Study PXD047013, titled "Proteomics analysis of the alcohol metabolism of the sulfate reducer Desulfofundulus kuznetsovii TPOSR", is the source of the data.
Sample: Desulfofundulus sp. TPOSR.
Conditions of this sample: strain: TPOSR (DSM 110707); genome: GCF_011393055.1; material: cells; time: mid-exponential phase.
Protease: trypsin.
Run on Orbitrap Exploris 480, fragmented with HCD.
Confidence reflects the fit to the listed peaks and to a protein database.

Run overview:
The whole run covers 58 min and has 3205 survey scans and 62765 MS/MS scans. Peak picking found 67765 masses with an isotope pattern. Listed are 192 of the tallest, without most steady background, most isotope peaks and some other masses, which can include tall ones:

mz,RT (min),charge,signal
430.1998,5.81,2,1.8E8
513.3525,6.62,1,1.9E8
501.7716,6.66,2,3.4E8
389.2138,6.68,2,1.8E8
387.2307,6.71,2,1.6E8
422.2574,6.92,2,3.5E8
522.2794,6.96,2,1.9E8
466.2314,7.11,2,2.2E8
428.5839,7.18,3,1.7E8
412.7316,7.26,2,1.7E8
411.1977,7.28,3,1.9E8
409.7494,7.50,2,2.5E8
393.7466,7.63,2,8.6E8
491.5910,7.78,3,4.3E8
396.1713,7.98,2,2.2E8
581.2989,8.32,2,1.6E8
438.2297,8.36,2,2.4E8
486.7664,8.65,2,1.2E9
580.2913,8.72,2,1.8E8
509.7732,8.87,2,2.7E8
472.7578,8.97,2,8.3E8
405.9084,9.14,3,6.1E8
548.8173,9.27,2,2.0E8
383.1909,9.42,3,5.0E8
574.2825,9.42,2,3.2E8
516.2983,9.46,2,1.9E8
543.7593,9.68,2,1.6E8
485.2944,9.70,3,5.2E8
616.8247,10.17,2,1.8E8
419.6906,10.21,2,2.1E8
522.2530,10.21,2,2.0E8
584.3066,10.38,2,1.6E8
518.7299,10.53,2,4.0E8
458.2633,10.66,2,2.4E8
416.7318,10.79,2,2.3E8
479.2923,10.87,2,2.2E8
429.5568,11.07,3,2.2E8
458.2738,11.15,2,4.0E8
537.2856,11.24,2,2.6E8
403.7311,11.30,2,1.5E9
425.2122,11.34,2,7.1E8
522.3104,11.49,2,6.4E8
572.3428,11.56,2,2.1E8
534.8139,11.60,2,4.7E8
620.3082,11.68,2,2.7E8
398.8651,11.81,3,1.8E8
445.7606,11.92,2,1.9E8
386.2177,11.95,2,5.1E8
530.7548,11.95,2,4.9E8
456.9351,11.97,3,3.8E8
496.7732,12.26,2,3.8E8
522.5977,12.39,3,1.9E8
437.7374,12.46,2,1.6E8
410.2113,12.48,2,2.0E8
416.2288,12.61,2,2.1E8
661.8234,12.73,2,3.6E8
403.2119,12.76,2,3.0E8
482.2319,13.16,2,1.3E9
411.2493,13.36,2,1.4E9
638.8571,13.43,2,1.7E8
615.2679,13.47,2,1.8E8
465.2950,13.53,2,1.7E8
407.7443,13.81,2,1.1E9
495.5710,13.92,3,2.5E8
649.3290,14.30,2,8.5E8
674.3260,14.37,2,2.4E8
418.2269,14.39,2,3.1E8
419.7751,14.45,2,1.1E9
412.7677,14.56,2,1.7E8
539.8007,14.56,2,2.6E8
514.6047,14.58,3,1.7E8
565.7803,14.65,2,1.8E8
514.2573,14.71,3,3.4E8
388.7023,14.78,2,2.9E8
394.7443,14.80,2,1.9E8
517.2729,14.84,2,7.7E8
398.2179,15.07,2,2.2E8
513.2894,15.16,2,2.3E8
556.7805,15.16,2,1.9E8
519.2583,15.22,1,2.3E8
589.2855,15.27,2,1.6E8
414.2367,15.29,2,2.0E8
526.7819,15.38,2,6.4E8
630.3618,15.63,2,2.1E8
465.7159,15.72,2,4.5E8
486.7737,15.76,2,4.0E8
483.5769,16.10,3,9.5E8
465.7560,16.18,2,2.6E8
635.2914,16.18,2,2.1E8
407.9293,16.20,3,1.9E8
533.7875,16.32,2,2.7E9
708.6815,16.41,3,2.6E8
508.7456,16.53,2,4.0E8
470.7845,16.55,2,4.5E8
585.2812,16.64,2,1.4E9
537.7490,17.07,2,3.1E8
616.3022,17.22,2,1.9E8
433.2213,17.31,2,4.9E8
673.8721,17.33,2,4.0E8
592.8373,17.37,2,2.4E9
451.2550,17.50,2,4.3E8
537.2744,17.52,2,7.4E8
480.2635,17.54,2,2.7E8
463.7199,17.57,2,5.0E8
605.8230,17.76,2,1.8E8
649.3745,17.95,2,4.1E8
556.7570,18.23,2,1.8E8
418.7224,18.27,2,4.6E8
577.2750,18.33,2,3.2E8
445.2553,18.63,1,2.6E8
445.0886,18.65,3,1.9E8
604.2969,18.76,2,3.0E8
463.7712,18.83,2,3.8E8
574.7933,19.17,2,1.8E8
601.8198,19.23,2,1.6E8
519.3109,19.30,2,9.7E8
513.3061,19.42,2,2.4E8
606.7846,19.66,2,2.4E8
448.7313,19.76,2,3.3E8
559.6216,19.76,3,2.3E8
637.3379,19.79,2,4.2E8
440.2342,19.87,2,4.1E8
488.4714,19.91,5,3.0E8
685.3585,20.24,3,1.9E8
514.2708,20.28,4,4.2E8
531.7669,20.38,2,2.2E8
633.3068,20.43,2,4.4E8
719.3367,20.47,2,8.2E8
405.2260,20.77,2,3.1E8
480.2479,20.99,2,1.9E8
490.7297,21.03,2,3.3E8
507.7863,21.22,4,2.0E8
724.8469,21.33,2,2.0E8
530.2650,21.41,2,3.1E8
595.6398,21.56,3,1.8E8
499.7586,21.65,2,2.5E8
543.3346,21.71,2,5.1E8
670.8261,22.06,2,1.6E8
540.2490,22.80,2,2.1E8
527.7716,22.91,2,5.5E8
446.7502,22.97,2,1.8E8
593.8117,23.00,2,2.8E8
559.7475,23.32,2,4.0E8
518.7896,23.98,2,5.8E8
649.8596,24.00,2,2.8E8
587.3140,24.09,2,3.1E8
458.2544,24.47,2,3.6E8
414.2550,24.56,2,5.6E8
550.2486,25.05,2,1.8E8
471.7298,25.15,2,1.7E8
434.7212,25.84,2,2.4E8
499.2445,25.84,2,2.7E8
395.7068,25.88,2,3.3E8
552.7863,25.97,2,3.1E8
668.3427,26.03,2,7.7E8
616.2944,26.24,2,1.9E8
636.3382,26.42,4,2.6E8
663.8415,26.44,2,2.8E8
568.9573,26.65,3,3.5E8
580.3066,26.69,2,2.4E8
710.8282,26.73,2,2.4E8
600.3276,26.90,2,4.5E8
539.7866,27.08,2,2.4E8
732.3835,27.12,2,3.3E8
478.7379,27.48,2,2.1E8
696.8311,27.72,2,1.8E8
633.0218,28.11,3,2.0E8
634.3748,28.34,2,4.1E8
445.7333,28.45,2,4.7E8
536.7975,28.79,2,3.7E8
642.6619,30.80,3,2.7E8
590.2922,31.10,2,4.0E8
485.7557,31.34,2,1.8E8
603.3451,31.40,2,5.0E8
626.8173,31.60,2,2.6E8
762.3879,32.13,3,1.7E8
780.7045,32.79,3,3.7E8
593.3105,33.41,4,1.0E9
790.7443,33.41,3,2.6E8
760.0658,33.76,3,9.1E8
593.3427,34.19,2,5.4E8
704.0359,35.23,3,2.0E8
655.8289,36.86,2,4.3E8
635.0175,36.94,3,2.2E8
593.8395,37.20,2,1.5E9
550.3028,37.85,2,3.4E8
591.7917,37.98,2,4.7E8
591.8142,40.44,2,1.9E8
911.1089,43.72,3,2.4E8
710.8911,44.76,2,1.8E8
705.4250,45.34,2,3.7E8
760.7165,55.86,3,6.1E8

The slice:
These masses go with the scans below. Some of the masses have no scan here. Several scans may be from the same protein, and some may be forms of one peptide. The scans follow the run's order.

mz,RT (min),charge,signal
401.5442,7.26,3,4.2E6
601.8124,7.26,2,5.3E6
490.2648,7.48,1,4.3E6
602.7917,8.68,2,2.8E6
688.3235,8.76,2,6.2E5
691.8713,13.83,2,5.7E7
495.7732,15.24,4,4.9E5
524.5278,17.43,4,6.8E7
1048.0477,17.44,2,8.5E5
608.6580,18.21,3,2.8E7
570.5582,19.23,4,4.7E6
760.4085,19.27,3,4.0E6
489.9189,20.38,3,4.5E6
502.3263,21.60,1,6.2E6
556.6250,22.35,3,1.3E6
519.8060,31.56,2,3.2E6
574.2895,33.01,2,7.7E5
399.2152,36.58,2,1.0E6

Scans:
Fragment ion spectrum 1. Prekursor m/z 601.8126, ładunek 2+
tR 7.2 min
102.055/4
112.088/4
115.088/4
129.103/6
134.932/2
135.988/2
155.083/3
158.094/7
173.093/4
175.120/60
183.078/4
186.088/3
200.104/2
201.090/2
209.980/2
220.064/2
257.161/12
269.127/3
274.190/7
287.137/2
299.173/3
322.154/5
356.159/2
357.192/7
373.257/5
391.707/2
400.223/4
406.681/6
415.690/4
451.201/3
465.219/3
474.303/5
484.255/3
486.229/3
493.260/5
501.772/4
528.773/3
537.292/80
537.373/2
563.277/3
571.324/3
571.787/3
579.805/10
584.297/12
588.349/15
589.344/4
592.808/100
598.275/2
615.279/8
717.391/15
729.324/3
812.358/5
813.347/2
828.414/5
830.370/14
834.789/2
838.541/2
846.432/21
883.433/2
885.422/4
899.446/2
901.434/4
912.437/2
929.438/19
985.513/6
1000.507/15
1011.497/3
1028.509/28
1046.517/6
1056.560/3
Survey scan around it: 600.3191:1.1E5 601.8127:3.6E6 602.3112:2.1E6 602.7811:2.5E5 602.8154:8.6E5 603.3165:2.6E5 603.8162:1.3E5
Plausible peptides:
* EAREENTVVR (0.99)
Protein: a variant or close relative of 3-deoxy-D-arabinoheptulosonate-7-phosphate synthase (SAMN02745219_00384, A0A1M6BBX5, Desulfofundulus thermosubterraneus)
Assigned peaks:
prec-H2O++: 592.808
y9++: 537.292
y1+: 175.120
b9+: 1028.509
y7+: 846.432
b8+: 929.438
y5+: 588.349
y6+: 717.391
a9+: 1000.507
b7+: 830.370
y2-NH3+: 257.161
b5+: 615.279
y1-NH3+: 158.094
y2+: 274.190
b3+: 357.192
y8-NH3+: 985.513
b7-H2O++: 406.681
y8-NH3++: 493.260
y7-H2O+: 828.414
y3+: 373.257
b7-H2O+: 812.358
y4+: 474.303
b2-H2O+: 183.078
a2+: 173.093
a1+: 102.055
R-NH3 immonium: 112.088
y8++: 501.772
b7++: 415.690
b6+: 729.324
b8++: 465.219
b9-NH3+: 1011.497
y9-NH3+: 1056.560
y9-NH3++: 528.773
y5-NH3+: 571.324
b4+: 486.229
b7-NH3+: 813.347
b6-H2O++: 356.159
b2+: 201.090

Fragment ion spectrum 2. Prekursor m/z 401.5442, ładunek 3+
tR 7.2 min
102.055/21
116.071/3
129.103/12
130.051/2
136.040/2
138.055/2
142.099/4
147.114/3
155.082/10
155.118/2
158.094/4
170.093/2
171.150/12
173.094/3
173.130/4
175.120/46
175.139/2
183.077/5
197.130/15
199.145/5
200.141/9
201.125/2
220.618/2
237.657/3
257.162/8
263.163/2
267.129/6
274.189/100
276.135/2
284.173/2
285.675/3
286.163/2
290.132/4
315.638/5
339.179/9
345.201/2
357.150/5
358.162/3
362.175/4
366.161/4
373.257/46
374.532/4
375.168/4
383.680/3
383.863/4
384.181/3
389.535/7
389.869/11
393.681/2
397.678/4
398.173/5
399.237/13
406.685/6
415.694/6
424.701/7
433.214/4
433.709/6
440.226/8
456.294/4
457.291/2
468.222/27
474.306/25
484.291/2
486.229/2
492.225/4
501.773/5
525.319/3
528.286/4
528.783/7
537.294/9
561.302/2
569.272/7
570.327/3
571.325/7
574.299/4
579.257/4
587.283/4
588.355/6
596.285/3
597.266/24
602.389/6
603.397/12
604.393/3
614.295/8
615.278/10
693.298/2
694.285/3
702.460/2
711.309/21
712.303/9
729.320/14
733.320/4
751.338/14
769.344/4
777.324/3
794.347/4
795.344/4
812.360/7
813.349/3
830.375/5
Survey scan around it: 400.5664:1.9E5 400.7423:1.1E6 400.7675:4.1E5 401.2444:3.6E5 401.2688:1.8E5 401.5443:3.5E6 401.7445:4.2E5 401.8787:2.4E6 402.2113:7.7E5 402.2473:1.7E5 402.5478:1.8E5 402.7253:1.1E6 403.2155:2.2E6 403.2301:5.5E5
Same neutral mass as scan 1, at another charge and at about the same time. Recurring here: scan 1's b7+, y1+, y2+, y3+, y4+, y5+, y8++ and y9++.
Plausible peptides:
* EAREENTVVR (0.99)
Protein: a variant or close relative of 3-deoxy-D-arabinoheptulosonate-7-phosphate synthase (SAMN02745219_00384, A0A1M6BBX5, Desulfofundulus thermosubterraneus)
Assigned peaks:
y2+: 274.189
y3+: 373.257
y1+: 175.120
b4-H2O+: 468.222
y4+: 474.306
b5-H2O+: 597.266
a1+: 102.055
b6-H2O+: 711.309
b6+: 729.320
int. VV-CO: 171.150
b5+: 615.278
b3-H2O+: 339.179
y9++: 537.294
y2-NH3+: 257.162
y9-NH3++: 528.783
y5-NH3+: 571.325
b7-H2O+: 812.360
b7-H2O++: 406.685
y5+: 588.355
y8++: 501.773
b7+: 830.375
b2-H2O+: 183.077
int. VV: 199.145
y4-H2O+: 456.294
y9-H2O++: 528.286
y1-NH3+: 158.094
a5+: 587.283
int. TV-CO: 173.130
a2+: 173.094
b7-NH3+: 813.349
y4++: 237.657
y5-H2O++: 285.675
b4+: 486.229
y5-NH3++: 286.163
int. TV: 201.125
b3-H2O++: 170.093

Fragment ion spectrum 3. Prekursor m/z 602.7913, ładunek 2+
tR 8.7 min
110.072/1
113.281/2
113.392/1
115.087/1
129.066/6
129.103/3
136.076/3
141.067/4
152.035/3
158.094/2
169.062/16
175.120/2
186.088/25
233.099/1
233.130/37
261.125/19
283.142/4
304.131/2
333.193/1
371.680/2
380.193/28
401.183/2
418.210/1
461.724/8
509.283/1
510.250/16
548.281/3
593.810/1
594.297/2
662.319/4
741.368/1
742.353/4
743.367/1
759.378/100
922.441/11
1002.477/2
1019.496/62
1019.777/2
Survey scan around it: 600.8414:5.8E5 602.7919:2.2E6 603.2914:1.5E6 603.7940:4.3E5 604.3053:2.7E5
Plausible peptides:
* GQPYPNNTASR (0.99)
Protein: NAD(P)-dependent iron-only hydrogenase catalytic subunit (SAMN02745219_02958, A0A1M6KRP4, Desulfofundulus thermosubterraneus)
Assigned peaks:
y7+: 759.378
y9+: 1019.496
int. PY-CO: 233.130
y7++: 380.193
b2+: 186.088
int. PY: 261.125
y9++: 510.250
b2-NH3+: 169.062
y8+: 922.441
y8++: 461.724
y6+: 662.319
y7-NH3+: 742.353
b3+: 283.142
y5+: 548.281
Y immonium: 136.076
y7-NH3++: 371.680
y9-NH3+: 1002.477
a2+: 158.094
y1+: 175.120
int. NNTA: 401.183
y3+: 333.193
y7-H2O+: 741.368

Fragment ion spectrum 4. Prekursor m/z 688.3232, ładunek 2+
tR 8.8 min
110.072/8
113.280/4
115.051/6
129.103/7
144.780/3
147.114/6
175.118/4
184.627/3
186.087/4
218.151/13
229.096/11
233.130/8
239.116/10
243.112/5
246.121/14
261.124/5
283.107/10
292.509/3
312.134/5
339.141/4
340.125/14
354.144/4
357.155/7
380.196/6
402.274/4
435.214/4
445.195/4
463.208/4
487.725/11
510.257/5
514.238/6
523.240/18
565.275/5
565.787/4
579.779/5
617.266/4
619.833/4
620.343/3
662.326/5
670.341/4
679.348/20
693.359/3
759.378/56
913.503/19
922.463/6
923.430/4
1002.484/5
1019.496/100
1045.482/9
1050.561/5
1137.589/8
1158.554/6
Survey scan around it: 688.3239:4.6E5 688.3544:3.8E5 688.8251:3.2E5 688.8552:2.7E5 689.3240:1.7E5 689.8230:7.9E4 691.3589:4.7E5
Compared with scan 3, the neutral mass is about 171.06 Da heavier. The peaks in common include that scan's y1+, y6+, y7+, y7++, y9+ and y9++. Moved by the same mass: that scan's b2+ to 357.155 (b5+ here).
Plausible peptides:
* GGGGQPYPNNTASR (0.85)
Protein: NAD(P)-dependent iron-only hydrogenase catalytic subunit (SAMN02745219_02958, A0A1M6KRP4, Desulfofundulus thermosubterraneus)
Assigned peaks:
y9+: 1019.496
y7+: 759.378
b5-NH3+: 340.125
b4+: 229.096
int. PY-CO: 233.130
b5+: 357.155
y7++: 380.196
b2+: 115.051
y10-H2O++: 565.275
int. GGQ: 243.112
y6+: 662.326
y9++: 510.257
int. PY: 261.124
y9-NH3+: 1002.484
int. GQ: 186.087
b7+: 617.266
b5-H2O+: 339.141
y1+: 175.118

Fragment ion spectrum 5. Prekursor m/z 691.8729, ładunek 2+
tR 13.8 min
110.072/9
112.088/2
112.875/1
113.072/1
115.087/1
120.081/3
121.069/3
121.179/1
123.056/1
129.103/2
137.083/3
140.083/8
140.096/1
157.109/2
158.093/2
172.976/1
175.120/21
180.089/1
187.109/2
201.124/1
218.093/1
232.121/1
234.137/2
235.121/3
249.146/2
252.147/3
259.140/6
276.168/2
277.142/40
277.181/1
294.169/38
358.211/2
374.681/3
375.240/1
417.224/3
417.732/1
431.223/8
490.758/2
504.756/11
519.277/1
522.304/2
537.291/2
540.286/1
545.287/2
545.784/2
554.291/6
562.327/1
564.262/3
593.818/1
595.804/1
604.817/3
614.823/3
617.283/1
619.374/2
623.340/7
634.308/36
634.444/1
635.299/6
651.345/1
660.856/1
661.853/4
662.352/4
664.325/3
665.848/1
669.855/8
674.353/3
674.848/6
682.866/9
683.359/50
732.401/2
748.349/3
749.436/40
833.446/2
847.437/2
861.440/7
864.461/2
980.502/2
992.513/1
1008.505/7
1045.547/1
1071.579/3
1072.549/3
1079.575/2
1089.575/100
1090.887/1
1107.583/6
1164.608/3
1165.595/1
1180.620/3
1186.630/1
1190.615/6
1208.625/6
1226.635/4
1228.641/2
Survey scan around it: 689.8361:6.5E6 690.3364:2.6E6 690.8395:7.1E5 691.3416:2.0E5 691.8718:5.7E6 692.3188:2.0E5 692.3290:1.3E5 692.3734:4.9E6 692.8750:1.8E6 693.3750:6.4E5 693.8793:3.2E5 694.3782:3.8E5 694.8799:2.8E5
Plausible peptides:
* HRPQDNIFVTR (0.99)
Protein: NAD(P)-dependent iron-only hydrogenase catalytic subunit (SAMN02745219_02958, A0A1M6KRP4, Desulfofundulus thermosubterraneus)
Assigned peaks:
y9+: 1089.575
prec-NH3++: 683.359
y6+: 749.436
b2-NH3+: 277.142
b2+: 294.169
b5+: 634.308
y1+: 175.120
b8++: 504.756
prec-H2O++: 682.866
H immonium: 110.072
b7++: 431.223
y10++: 623.340
b8+: 1008.505
b7+: 861.440
b10+: 1208.625
y2-NH3+: 259.140
b10-H2O+: 1190.615
b9++: 554.291
b9+: 1107.583
y9-NH3+: 1072.549
F immonium: 120.081
y9-H2O+: 1071.579
b6+: 748.349
b6++: 374.681
a10+: 1180.620
y10-NH3++: 614.823
b10++: 604.817
a9+: 1079.575
y10-NH3+: 1228.641
y2+: 276.168
y3-NH3+: 358.211
y4+: 522.304
y6-NH3+: 732.401
R-NH3 immonium: 112.088
a7+: 833.446
y7+: 864.461
b9-NH3++: 545.784
y9++: 545.287
y1-NH3+: 158.093
y7-NH3+: 847.437
y1-H2O+: 157.109
y8+: 992.513
b4+: 519.277
b5-NH3+: 617.283
b10-H2O++: 595.804
y3+: 375.240
int. VT: 201.124

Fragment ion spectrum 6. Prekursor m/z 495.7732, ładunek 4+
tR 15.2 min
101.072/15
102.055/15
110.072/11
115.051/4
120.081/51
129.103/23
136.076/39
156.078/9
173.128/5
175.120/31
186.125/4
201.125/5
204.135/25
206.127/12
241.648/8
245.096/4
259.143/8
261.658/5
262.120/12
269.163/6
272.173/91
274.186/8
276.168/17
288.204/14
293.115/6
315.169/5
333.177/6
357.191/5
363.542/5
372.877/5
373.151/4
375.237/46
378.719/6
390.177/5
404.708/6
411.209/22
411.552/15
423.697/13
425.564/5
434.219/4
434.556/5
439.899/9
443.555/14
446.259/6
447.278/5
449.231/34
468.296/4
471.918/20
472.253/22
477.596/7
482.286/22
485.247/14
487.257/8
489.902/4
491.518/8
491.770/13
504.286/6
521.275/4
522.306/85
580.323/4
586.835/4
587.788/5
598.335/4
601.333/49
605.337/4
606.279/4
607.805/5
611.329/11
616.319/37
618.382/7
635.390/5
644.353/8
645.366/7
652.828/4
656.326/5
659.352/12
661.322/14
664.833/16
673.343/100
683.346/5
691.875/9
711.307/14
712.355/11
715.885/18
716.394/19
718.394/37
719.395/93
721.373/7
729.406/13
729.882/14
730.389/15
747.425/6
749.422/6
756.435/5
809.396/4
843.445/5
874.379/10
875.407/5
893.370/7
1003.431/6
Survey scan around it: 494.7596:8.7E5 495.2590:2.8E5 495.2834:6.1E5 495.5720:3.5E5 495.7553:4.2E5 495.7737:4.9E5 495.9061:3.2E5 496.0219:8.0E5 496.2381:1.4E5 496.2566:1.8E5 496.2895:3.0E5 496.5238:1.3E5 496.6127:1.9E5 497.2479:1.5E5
Compared with scan 5, this peptide measures about 597.33 Da heavier. Shared peaks include scan 5's y1+, y2+, y3+, y4+ and y6+. Shifted by that mass, divided by the ion's charge: that scan's b6++ to 673.343 (b11++ here), b7++ to 729.882 (b12++ here).
Plausible peptides:
* RAEQLHRPQDNIFVTR (0.99)
Protein: NAD(P)-dependent iron-only hydrogenase catalytic subunit (SAMN02745219_02958, A0A1M6KRP4, Desulfofundulus thermosubterraneus)
Assigned peaks:
b11++: 673.343
y4+: 522.306
F immonium: 120.081
y3+: 375.237
b10++: 616.319
b11+++: 449.231
y1+: 175.120
b10+++: 411.209
y2+: 276.168
b11-NH3++: 664.833
E immonium: 102.055
Q immonium: 101.072
b12++ isotope: 730.389
b12++: 729.882
b4+: 485.247
prec-NH3++++ isotope: 491.770
H immonium: 110.072
y11++: 691.875
prec-NH3++++: 491.518
y2-NH3+: 259.143
b12-NH3++: 721.373
y6+: 749.422
b10-NH3++: 607.805
b3+: 357.191
b9+++: 372.877
y4++: 261.658
y5+: 635.390
b5+: 598.335
b5-H2O+: 580.323

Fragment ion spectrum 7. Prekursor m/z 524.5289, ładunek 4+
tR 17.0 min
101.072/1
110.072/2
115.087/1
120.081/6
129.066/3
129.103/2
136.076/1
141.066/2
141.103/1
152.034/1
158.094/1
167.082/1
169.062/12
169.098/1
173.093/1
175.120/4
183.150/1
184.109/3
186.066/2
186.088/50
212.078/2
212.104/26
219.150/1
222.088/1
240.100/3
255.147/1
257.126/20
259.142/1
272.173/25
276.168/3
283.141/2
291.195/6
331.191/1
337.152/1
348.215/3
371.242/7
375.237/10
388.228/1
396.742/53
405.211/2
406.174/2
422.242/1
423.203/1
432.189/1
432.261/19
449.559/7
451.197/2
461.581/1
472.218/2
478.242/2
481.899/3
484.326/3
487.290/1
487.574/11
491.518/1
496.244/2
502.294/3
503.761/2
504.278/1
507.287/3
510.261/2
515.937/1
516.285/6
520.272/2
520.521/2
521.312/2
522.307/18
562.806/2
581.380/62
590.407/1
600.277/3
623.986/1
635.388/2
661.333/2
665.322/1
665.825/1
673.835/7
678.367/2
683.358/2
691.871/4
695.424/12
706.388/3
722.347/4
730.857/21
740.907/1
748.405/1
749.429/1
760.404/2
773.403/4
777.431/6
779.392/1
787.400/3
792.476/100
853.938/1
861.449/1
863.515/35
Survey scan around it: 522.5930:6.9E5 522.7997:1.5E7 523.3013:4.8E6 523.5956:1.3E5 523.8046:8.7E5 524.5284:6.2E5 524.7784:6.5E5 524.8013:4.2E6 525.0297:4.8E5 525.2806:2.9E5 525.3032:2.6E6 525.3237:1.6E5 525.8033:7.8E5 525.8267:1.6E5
Relative to scan 6, the neutral mass is about 115.02 Da heavier. The peaks in common include that scan's y1+, y2+, y3+, y4+, y5+, y6+ and y11++. Moved by the same mass, divided by the ion's charge: scan 6's b3+ to 472.218 (b4+ here), b4+ to 600.277 (b5+ here), b10++ to 673.835 (b11++ here), b10+++ to 449.559 (b11+++ here), b11++ to 730.857 (b12++ here).
Plausible peptides:
* DRAEQLHRPQDNIFVTR (0.99)
Protein: NAD(P)-dependent iron-only hydrogenase catalytic subunit (SAMN02745219_02958, A0A1M6KRP4, Desulfofundulus thermosubterraneus)
Assigned peaks:
b12++: 730.857
y4+: 522.307
b12+++: 487.574
y3+: 375.237
b11+++: 449.559
b11++: 673.835
F immonium: 120.081
y11++: 691.871
y1+: 175.120
b12-NH3++: 722.347
b13++: 787.400
y2+: 276.168
b5+: 600.277
prec-NH3++++: 520.272
prec-NH3++++ isotope: 520.521
y5+: 635.388
H immonium: 110.072
b8++: 503.761
y11-NH3++: 683.358
b4+: 472.218
y1-NH3+: 158.094
Q immonium: 101.072
y6+: 749.429
b11-NH3++ isotope: 665.825
b11-NH3++: 665.322
y2-NH3+: 259.142
y11+++: 461.581

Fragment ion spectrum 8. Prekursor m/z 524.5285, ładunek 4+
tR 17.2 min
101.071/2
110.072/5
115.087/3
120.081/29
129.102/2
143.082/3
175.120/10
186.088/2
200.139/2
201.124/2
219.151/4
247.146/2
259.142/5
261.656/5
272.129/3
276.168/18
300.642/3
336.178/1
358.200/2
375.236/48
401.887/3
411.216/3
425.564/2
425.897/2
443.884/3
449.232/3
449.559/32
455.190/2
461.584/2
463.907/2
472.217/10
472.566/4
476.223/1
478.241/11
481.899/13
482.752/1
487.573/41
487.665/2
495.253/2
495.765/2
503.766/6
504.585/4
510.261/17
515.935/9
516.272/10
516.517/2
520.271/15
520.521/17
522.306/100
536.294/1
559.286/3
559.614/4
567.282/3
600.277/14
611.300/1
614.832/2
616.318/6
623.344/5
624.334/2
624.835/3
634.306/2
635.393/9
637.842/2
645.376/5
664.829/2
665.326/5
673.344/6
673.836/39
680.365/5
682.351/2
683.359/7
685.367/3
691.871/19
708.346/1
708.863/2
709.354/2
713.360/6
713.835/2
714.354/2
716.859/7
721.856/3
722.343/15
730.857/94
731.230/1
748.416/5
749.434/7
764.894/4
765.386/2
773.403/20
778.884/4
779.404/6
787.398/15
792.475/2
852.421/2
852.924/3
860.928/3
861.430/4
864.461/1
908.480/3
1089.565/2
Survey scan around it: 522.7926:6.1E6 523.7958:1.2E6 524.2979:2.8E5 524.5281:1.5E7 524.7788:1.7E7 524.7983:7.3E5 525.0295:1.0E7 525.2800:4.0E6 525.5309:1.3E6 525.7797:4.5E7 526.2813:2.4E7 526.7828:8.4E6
Same precursor as scan 7 and at about the same time. The peaks in common include that scan's y1+, y2+, y3+, y4+, y5+, y6+, y11++ and y11+++.
Plausible peptides:
* DRAEQLHRPQDNIFVTR (0.99)
Protein: NAD(P)-dependent iron-only hydrogenase catalytic subunit (SAMN02745219_02958, A0A1M6KRP4, Desulfofundulus thermosubterraneus)
Assigned peaks:
y4+: 522.306
b12++: 730.857
y3+: 375.236
b12+++: 487.573
b11++: 673.836
b11+++: 449.559
F immonium: 120.081
y11++: 691.871
y2+: 276.168
prec-NH3++++ isotope: 520.521
b13++: 787.398
prec-NH3++++: 520.271
b12-NH3++: 722.343
b5+: 600.277
y1+: 175.120
b4+: 472.217
y5+: 635.393
y11-NH3++: 683.359
y6+: 749.434
b8++: 503.766
b10++: 616.318
b6+: 713.360
y12++: 748.416
y2-NH3+: 259.142
b11-NH3++: 665.326
H immonium: 110.072
y10++: 623.344
y4++: 261.656
b14++ isotope: 861.430
int. FV-CO: 219.151
b13-NH3++: 778.884
b10+++: 411.216
b12-H2O++: 721.856
b5++: 300.642
b14-NH3++ isotope: 852.924
a6+: 685.367
b14++: 860.928
Q immonium: 101.071
b14-NH3++: 852.421
y11+++: 461.584
y10-NH3++: 614.832
int. FV: 247.146
b11-H2O++: 664.829
b4-NH3+: 455.190
int. VT: 201.124
y9+: 1089.565
b8-NH3++: 495.253
b8+++: 336.178
y7+: 864.461

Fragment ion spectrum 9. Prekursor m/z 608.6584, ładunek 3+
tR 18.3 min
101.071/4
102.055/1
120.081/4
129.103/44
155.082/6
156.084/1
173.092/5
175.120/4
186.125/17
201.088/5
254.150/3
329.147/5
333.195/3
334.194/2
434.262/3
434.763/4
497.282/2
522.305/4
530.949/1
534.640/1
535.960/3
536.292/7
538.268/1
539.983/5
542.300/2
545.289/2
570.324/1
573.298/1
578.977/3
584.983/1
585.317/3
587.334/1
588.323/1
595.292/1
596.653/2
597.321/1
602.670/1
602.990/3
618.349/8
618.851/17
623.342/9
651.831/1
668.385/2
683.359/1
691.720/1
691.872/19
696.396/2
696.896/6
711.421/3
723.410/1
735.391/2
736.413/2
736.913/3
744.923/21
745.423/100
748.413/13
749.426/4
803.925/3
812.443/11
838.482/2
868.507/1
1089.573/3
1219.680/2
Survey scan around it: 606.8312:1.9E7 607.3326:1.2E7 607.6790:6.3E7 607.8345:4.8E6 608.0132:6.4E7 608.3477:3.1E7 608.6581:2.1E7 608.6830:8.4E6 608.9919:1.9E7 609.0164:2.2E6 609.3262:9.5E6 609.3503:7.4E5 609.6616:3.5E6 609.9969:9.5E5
Compared with scan 6, this peptide measures about 156.11 Da lighter. Recurring here: that scan's y1+, y4+ and y11++. Shifted by that mass, divided by the ion's charge: scan 6's b10++ to 538.268 (b9++ here), b11++ to 595.292 (b10++ here), b12++ to 651.831 (b11++ here).
Plausible peptides:
* AEQLHRPQDNIFVTR (0.99)
Protein: NAD(P)-dependent iron-only hydrogenase catalytic subunit (SAMN02745219_02958, A0A1M6KRP4, Desulfofundulus thermosubterraneus)
Assigned peaks:
y11++: 691.872
y12++: 748.413
y13++: 812.443
y10++: 623.342
a2+: 173.092
b3+: 329.147
b2+: 201.088
y1+: 175.120
y4+: 522.305
F immonium: 120.081
Q immonium: 101.071
y13-NH3++: 803.925
y9+: 1089.573
y9++: 545.289
b6+: 735.391
b11++: 651.831
b10++: 595.292
y11-NH3++: 683.359
b9++: 538.268
E immonium: 102.055
y14+++: 584.983

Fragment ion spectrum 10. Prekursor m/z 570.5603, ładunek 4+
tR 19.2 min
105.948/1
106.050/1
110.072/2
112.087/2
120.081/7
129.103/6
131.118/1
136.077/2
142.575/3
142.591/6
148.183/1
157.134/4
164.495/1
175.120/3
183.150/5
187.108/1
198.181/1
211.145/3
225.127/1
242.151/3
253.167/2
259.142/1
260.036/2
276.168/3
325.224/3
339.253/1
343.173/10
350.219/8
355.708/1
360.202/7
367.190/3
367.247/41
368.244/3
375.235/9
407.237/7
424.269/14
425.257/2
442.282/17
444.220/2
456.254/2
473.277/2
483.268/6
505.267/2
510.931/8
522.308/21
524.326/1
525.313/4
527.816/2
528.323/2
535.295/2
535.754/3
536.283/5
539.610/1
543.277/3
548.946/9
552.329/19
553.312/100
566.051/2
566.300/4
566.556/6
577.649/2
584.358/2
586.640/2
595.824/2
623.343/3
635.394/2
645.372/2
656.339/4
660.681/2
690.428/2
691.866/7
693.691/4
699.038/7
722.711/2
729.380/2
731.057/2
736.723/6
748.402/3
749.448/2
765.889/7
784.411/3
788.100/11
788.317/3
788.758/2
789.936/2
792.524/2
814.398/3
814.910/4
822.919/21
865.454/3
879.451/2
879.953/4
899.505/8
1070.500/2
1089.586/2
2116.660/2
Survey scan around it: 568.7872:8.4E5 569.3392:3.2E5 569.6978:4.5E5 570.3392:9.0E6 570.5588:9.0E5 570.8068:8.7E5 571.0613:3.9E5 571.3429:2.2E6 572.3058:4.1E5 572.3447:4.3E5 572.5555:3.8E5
Relative to scan 7, the neutral mass is about 184.13 Da heavier. The peaks in common include scan 7's y1+, y2+, y3+, y4+, y5+ and y11++. Moved by the same mass, divided by the ion's charge: that scan's b4+ to 656.339 (b6+ here), b8++ to 595.824 (b10++ here), b11++ to 765.889 (b13++ here), b11+++ to 510.931 (b13+++ here), b12++ to 822.919 (b14++ here).
Plausible peptides:
* ALDRAEQLHRPQDNIFVTR (0.99)
Protein: NAD(P)-dependent iron-only hydrogenase catalytic subunit (SAMN02745219_02958, A0A1M6KRP4, Desulfofundulus thermosubterraneus)
Assigned peaks:
b14++: 822.919
y4+: 522.308
int. DRA: 343.173
y3+: 375.235
b14+++: 548.946
b13+++: 510.931
F immonium: 120.081
y11++: 691.866
b13++: 765.889
y17+++: 699.038
y18+++: 736.723
prec-NH3++++ isotope: 566.556
y9-H2O++: 536.283
a2+: 157.134
prec-NH3++++: 566.300
b6+: 656.339
b15++ isotope: 879.953
y1+: 175.120
y12++: 748.402
b14-NH3++: 814.398
y2+: 276.168
y10++: 623.343
b10++: 595.824
y16+++: 660.681
b15+++: 586.640
b15++: 879.451
b4+: 456.254
y5+: 635.394
prec-H2O++++: 566.051
y9+: 1089.586
H immonium: 110.072
R-NH3 immonium: 112.087
y2-NH3+: 259.142

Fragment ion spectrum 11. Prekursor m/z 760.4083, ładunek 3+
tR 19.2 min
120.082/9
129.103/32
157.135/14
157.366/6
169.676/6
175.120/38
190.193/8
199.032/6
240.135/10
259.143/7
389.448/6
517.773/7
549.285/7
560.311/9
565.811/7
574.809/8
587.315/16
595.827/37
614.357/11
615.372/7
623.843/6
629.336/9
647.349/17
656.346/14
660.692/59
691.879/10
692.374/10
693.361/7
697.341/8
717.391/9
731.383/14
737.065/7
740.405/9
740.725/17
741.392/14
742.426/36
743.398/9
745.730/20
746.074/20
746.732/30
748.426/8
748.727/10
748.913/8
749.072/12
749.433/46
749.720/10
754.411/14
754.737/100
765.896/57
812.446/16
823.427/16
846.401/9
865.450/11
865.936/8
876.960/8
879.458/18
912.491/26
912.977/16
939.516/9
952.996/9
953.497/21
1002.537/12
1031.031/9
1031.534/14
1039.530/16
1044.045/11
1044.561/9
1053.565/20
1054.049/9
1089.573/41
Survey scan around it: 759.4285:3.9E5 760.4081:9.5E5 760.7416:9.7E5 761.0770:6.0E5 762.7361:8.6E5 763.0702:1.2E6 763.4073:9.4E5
Same neutral mass as scan 10, in a different charge state and at about the same time. Shared peaks include scan 10's b6+, b10++, b13++, b15++, y1+, y9+, y11++ and y16+++.
Plausible peptides:
* ALDRAEQLHRPQDNIFVTR (0.99)
Protein: NAD(P)-dependent iron-only hydrogenase catalytic subunit (SAMN02745219_02958, A0A1M6KRP4, Desulfofundulus thermosubterraneus)
Assigned peaks:
prec-NH3+++: 754.737
y16+++: 660.692
b13++: 765.896
y6+: 749.433
y9+: 1089.573
y1+: 175.120
b10++: 595.827
y15++: 912.491
b15++: 879.458
y13++: 812.446
y17-NH3++: 1039.530
b10-NH3++: 587.315
b6+: 656.346
prec-H2O+++: 754.411
a2+: 157.135
b17++: 1002.537
b18-H2O++: 1044.045
y11++: 691.879
b18-NH3++: 1044.561
b16++: 952.996
F immonium: 120.082
y14++: 876.960
y12++: 748.426
y2-NH3+: 259.143
b9++: 517.773

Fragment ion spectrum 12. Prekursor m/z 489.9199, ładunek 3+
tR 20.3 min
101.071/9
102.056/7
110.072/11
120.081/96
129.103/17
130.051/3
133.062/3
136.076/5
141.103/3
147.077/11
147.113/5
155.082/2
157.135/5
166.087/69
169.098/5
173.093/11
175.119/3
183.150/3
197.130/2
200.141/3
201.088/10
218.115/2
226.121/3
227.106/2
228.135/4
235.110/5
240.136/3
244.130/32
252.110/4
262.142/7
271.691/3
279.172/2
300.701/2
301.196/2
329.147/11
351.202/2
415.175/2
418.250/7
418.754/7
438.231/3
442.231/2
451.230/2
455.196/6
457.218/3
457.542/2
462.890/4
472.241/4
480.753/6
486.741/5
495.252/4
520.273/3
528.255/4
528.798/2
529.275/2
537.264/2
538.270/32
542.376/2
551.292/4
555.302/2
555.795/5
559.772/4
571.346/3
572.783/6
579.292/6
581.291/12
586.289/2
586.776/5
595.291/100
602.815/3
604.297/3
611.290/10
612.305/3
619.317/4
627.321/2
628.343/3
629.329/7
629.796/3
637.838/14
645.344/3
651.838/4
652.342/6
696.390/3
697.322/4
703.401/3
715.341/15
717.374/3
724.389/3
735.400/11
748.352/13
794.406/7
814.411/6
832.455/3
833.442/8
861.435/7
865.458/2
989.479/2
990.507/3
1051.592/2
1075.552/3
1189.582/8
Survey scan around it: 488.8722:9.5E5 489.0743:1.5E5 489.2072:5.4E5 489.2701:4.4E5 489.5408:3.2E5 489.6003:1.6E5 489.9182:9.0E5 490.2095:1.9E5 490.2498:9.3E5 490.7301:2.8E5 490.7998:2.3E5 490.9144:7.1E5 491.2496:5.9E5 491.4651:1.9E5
Against scan 9, this peptide measures about 356.22 Da lighter. Shared peaks include scan 9's b2+, b3+, b6+, b9++, b10++ and b11++. Shifted by that mass: that scan's y4+ to 166.087 (y1+ here).
Plausible peptides:
* AEQLHRPQDNIF (0.99)
Protein: NAD(P)-dependent iron-only hydrogenase catalytic subunit (SAMN02745219_02958, A0A1M6KRP4, Desulfofundulus thermosubterraneus)
Assigned peaks:
b10++: 595.291
F immonium: 120.081
y1+: 166.087
b9++: 538.270
y6-H2O+: 715.341
a2+: 173.093
H immonium: 110.072
b3+: 329.147
b6+: 735.400
b2+: 201.088
Q immonium: 101.071
b10+: 1189.582
E immonium: 102.056
b5+: 579.292
b8++: 480.753
b10-NH3++: 586.776
b8-NH3++: 472.241
int. NI: 228.135
b11++: 651.838
int. PQ: 226.121
b6-H2O+: 717.374
b7+: 832.455
int. NI-CO: 200.141
b10-H2O++: 586.289
b4+: 442.231
y2+: 279.172

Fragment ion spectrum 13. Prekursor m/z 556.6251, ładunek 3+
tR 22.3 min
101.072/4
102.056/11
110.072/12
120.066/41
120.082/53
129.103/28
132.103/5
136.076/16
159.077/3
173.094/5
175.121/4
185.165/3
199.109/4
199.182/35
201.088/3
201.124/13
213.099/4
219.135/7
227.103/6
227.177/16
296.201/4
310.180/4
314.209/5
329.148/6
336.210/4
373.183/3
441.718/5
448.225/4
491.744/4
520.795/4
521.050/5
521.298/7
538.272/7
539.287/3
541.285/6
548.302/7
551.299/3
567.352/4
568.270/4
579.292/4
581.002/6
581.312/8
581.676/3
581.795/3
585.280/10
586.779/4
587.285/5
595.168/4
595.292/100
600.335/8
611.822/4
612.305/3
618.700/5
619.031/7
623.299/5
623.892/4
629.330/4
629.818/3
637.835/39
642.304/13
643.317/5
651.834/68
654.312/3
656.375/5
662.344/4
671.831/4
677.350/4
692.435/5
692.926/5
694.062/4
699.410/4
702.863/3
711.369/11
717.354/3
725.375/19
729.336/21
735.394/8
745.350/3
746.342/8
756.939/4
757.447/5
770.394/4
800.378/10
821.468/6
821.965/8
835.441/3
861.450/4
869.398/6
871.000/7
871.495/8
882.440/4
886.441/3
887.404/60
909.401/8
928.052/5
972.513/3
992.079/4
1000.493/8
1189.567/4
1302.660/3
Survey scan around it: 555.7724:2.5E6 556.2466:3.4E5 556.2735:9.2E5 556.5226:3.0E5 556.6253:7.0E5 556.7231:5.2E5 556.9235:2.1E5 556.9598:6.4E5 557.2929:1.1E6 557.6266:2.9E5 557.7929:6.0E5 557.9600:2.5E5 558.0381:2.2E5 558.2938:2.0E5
Relative to scan 9, this peptide measures about 156.10 Da lighter. The peaks in common include scan 9's b2+, b3+, b6+, b9++, b10++ and b11++.
Plausible peptides:
* AEQLHRPQDNIFVT (0.99)
Protein: NAD(P)-dependent iron-only hydrogenase catalytic subunit (SAMN02745219_02958, A0A1M6KRP4, Desulfofundulus thermosubterraneus)
Assigned peaks:
b10++: 595.292
b11++: 651.834
F immonium: 120.082
y1+: 120.066
b12++: 725.375
y2-H2O+: 201.124
H immonium: 110.072
y1-H2O+: 102.056
b6+: 735.394
y2+: 219.135
b9++: 538.272
b3+: 329.148
b11-NH3++: 643.317
b10-NH3++ isotope: 587.285
a2+: 173.094
Q immonium: 101.072
b10-NH3++: 586.779
b5+: 579.292
b10+: 1189.567
b2+: 201.088
b11+: 1302.660
a5+: 551.299

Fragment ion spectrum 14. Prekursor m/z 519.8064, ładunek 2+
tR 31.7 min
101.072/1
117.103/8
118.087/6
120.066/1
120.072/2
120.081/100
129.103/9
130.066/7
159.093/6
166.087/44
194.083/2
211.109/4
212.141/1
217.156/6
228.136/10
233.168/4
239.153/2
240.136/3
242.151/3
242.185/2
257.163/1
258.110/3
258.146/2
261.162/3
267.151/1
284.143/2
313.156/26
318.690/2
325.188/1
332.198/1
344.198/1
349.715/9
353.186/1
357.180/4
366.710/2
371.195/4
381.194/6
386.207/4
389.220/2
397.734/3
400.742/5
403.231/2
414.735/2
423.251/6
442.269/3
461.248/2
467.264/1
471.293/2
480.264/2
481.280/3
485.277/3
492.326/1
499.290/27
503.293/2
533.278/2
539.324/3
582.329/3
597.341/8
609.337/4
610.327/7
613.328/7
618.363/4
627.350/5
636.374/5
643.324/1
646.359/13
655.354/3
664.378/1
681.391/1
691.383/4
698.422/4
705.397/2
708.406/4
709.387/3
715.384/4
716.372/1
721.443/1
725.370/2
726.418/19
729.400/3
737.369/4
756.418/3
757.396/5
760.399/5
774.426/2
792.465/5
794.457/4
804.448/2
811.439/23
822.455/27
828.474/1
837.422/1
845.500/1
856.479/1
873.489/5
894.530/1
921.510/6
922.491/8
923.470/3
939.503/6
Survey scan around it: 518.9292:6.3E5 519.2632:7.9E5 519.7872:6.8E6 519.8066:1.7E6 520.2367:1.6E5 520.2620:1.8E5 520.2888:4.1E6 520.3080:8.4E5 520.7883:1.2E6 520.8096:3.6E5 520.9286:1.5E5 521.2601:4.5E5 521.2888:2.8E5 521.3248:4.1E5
Plausible peptides:
* IKAEPPWVV (0.70)
Protein: NAD(P)-dependent iron-only hydrogenase catalytic subunit (SAMN02745219_02958, A0A1M6KRP4, Desulfofundulus thermosubterraneus), if the peptide is right
Assigned peaks:
b7+: 822.455
y5+: 597.341
y1+: 118.087
b8+: 921.510
W immonium: 159.093
y2+: 217.156
b6+: 636.374
a7+: 794.457
b6-H2O+: 618.363
b4+: 442.269
b5+: 539.324
b5-H2O++: 261.162
b6++: 318.690
b7-H2O+: 804.448
y3+: 403.231
b2+: 242.185

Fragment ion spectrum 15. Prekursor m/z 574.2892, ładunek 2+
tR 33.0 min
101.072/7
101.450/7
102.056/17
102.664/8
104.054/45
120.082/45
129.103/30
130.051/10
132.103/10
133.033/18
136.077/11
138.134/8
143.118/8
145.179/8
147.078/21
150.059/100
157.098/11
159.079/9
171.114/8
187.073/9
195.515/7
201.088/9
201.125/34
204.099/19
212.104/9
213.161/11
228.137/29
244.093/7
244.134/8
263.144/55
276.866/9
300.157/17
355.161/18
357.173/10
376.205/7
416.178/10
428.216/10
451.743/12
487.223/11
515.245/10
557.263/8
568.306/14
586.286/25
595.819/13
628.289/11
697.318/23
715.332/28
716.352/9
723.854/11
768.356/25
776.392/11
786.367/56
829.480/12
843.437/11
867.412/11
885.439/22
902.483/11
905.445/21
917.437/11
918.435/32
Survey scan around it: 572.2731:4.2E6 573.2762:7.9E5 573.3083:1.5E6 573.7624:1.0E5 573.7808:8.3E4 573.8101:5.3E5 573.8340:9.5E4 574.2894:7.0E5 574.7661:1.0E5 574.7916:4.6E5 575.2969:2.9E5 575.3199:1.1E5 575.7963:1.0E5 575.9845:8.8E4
Plausible peptides:
* ASAEQVEAVIM (0.99)
Protein: 3-deoxy-D-arabinoheptulosonate-7-phosphate synthase (SAMN02745219_00384, A0A1M6BBX5, Desulfofundulus thermosubterraneus)
Assigned peaks:
y1+: 150.059
b8+: 786.367
y2+: 263.144
M immonium: 104.054
b7+: 715.332
b8-H2O+: 768.356
b6+: 586.286
b7-H2O+: 697.318
b9+: 885.439
int. VEA: 300.157
E immonium: 102.056
b9-H2O+: 867.412
b5+: 487.223
int. AEQV: 428.216
int. SAEQ: 416.178
b3-H2O+: 212.104
b2+: 159.079
Q immonium: 101.072

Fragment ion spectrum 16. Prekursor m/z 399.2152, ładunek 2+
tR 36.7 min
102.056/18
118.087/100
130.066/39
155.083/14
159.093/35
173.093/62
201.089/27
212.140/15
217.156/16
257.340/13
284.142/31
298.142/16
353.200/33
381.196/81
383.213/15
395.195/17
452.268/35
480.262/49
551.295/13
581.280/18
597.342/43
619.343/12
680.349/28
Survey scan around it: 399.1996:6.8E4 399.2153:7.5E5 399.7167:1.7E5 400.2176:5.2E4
Plausible peptides:
* AEPPWVV (0.98)
Protein: NAD(P)-dependent iron-only hydrogenase catalytic subunit (SAMN02745219_02958, A0A1M6KRP4, Desulfofundulus thermosubterraneus)
Assigned peaks:
y1+: 118.087
int. PPW: 381.196
a2+: 173.093
int. PPWV: 480.262
y5+: 597.342
W immonium: 159.093
int. PW: 284.142
b6+: 680.349
b2+: 201.089
b5+: 581.280
E immonium: 102.056
b4+: 395.195
b3+: 298.142
y2+: 217.156
int. PWV: 383.213

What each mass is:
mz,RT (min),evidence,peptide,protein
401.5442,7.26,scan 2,EAREENTVVR,a variant or close relative of 3-deoxy-D-arabinoheptulosonate-7-phosphate synthase (A0A1M6BBX5)
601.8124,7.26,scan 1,EAREENTVVR,a variant or close relative of 3-deoxy-D-arabinoheptulosonate-7-phosphate synthase (A0A1M6BBX5)
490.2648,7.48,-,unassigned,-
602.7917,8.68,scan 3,GQPYPNNTASR,NAD(P)-dependent iron-only hydrogenase catalytic subunit (A0A1M6KRP4)
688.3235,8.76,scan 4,GGGGQPYPNNTASR,NAD(P)-dependent iron-only hydrogenase catalytic subunit (A0A1M6KRP4)
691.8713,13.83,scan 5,HRPQDNIFVTR,NAD(P)-dependent iron-only hydrogenase catalytic subunit (A0A1M6KRP4)
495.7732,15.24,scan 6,RAEQLHRPQDNIFVTR,NAD(P)-dependent iron-only hydrogenase catalytic subunit (A0A1M6KRP4)
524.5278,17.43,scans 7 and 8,DRAEQLHRPQDNIFVTR,NAD(P)-dependent iron-only hydrogenase catalytic subunit (A0A1M6KRP4)
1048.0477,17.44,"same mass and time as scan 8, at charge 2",DRAEQLHRPQDNIFVTR,NAD(P)-dependent iron-only hydrogenase catalytic subunit (A0A1M6KRP4)
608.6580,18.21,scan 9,AEQLHRPQDNIFVTR,NAD(P)-dependent iron-only hydrogenase catalytic subunit (A0A1M6KRP4)
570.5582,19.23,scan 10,ALDRAEQLHRPQDNIFVTR,NAD(P)-dependent iron-only hydrogenase catalytic subunit (A0A1M6KRP4)
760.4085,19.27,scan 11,ALDRAEQLHRPQDNIFVTR,NAD(P)-dependent iron-only hydrogenase catalytic subunit (A0A1M6KRP4)
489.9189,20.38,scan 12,AEQLHRPQDNIF,NAD(P)-dependent iron-only hydrogenase catalytic subunit (A0A1M6KRP4)
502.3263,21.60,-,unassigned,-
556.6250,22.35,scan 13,AEQLHRPQDNIFVT,NAD(P)-dependent iron-only hydrogenase catalytic subunit (A0A1M6KRP4)
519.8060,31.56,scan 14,IKAEPPWVV (uncertain),"NAD(P)-dependent iron-only hydrogenase catalytic subunit (A0A1M6KRP4), if the peptide is right"
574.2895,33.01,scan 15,ASAEQVEAVIM,3-deoxy-D-arabinoheptulosonate-7-phosphate synthase (A0A1M6BBX5)
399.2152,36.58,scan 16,AEPPWVV,NAD(P)-dependent iron-only hydrogenase catalytic subunit (A0A1M6KRP4)

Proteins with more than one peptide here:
- Scans 1, 2 and 15: 2 peptides of 3-deoxy-D-arabinoheptulosonate-7-phosphate synthase (SAMN02745219_00384, A0A1M6BBX5, Desulfofundulus thermosubterraneus) or of its close relatives.
- Scans 3, 4, 5, 6, 7, 8, 9, 10, 11, 12, 13 and 16: 10 peptides of NAD(P)-dependent iron-only hydrogenase catalytic subunit (SAMN02745219_02958, A0A1M6KRP4, Desulfofundulus thermosubterraneus). These scans cover residues 509-522, 531-549 and 672-678 of its 678 residues. Scan 14 may belong here too.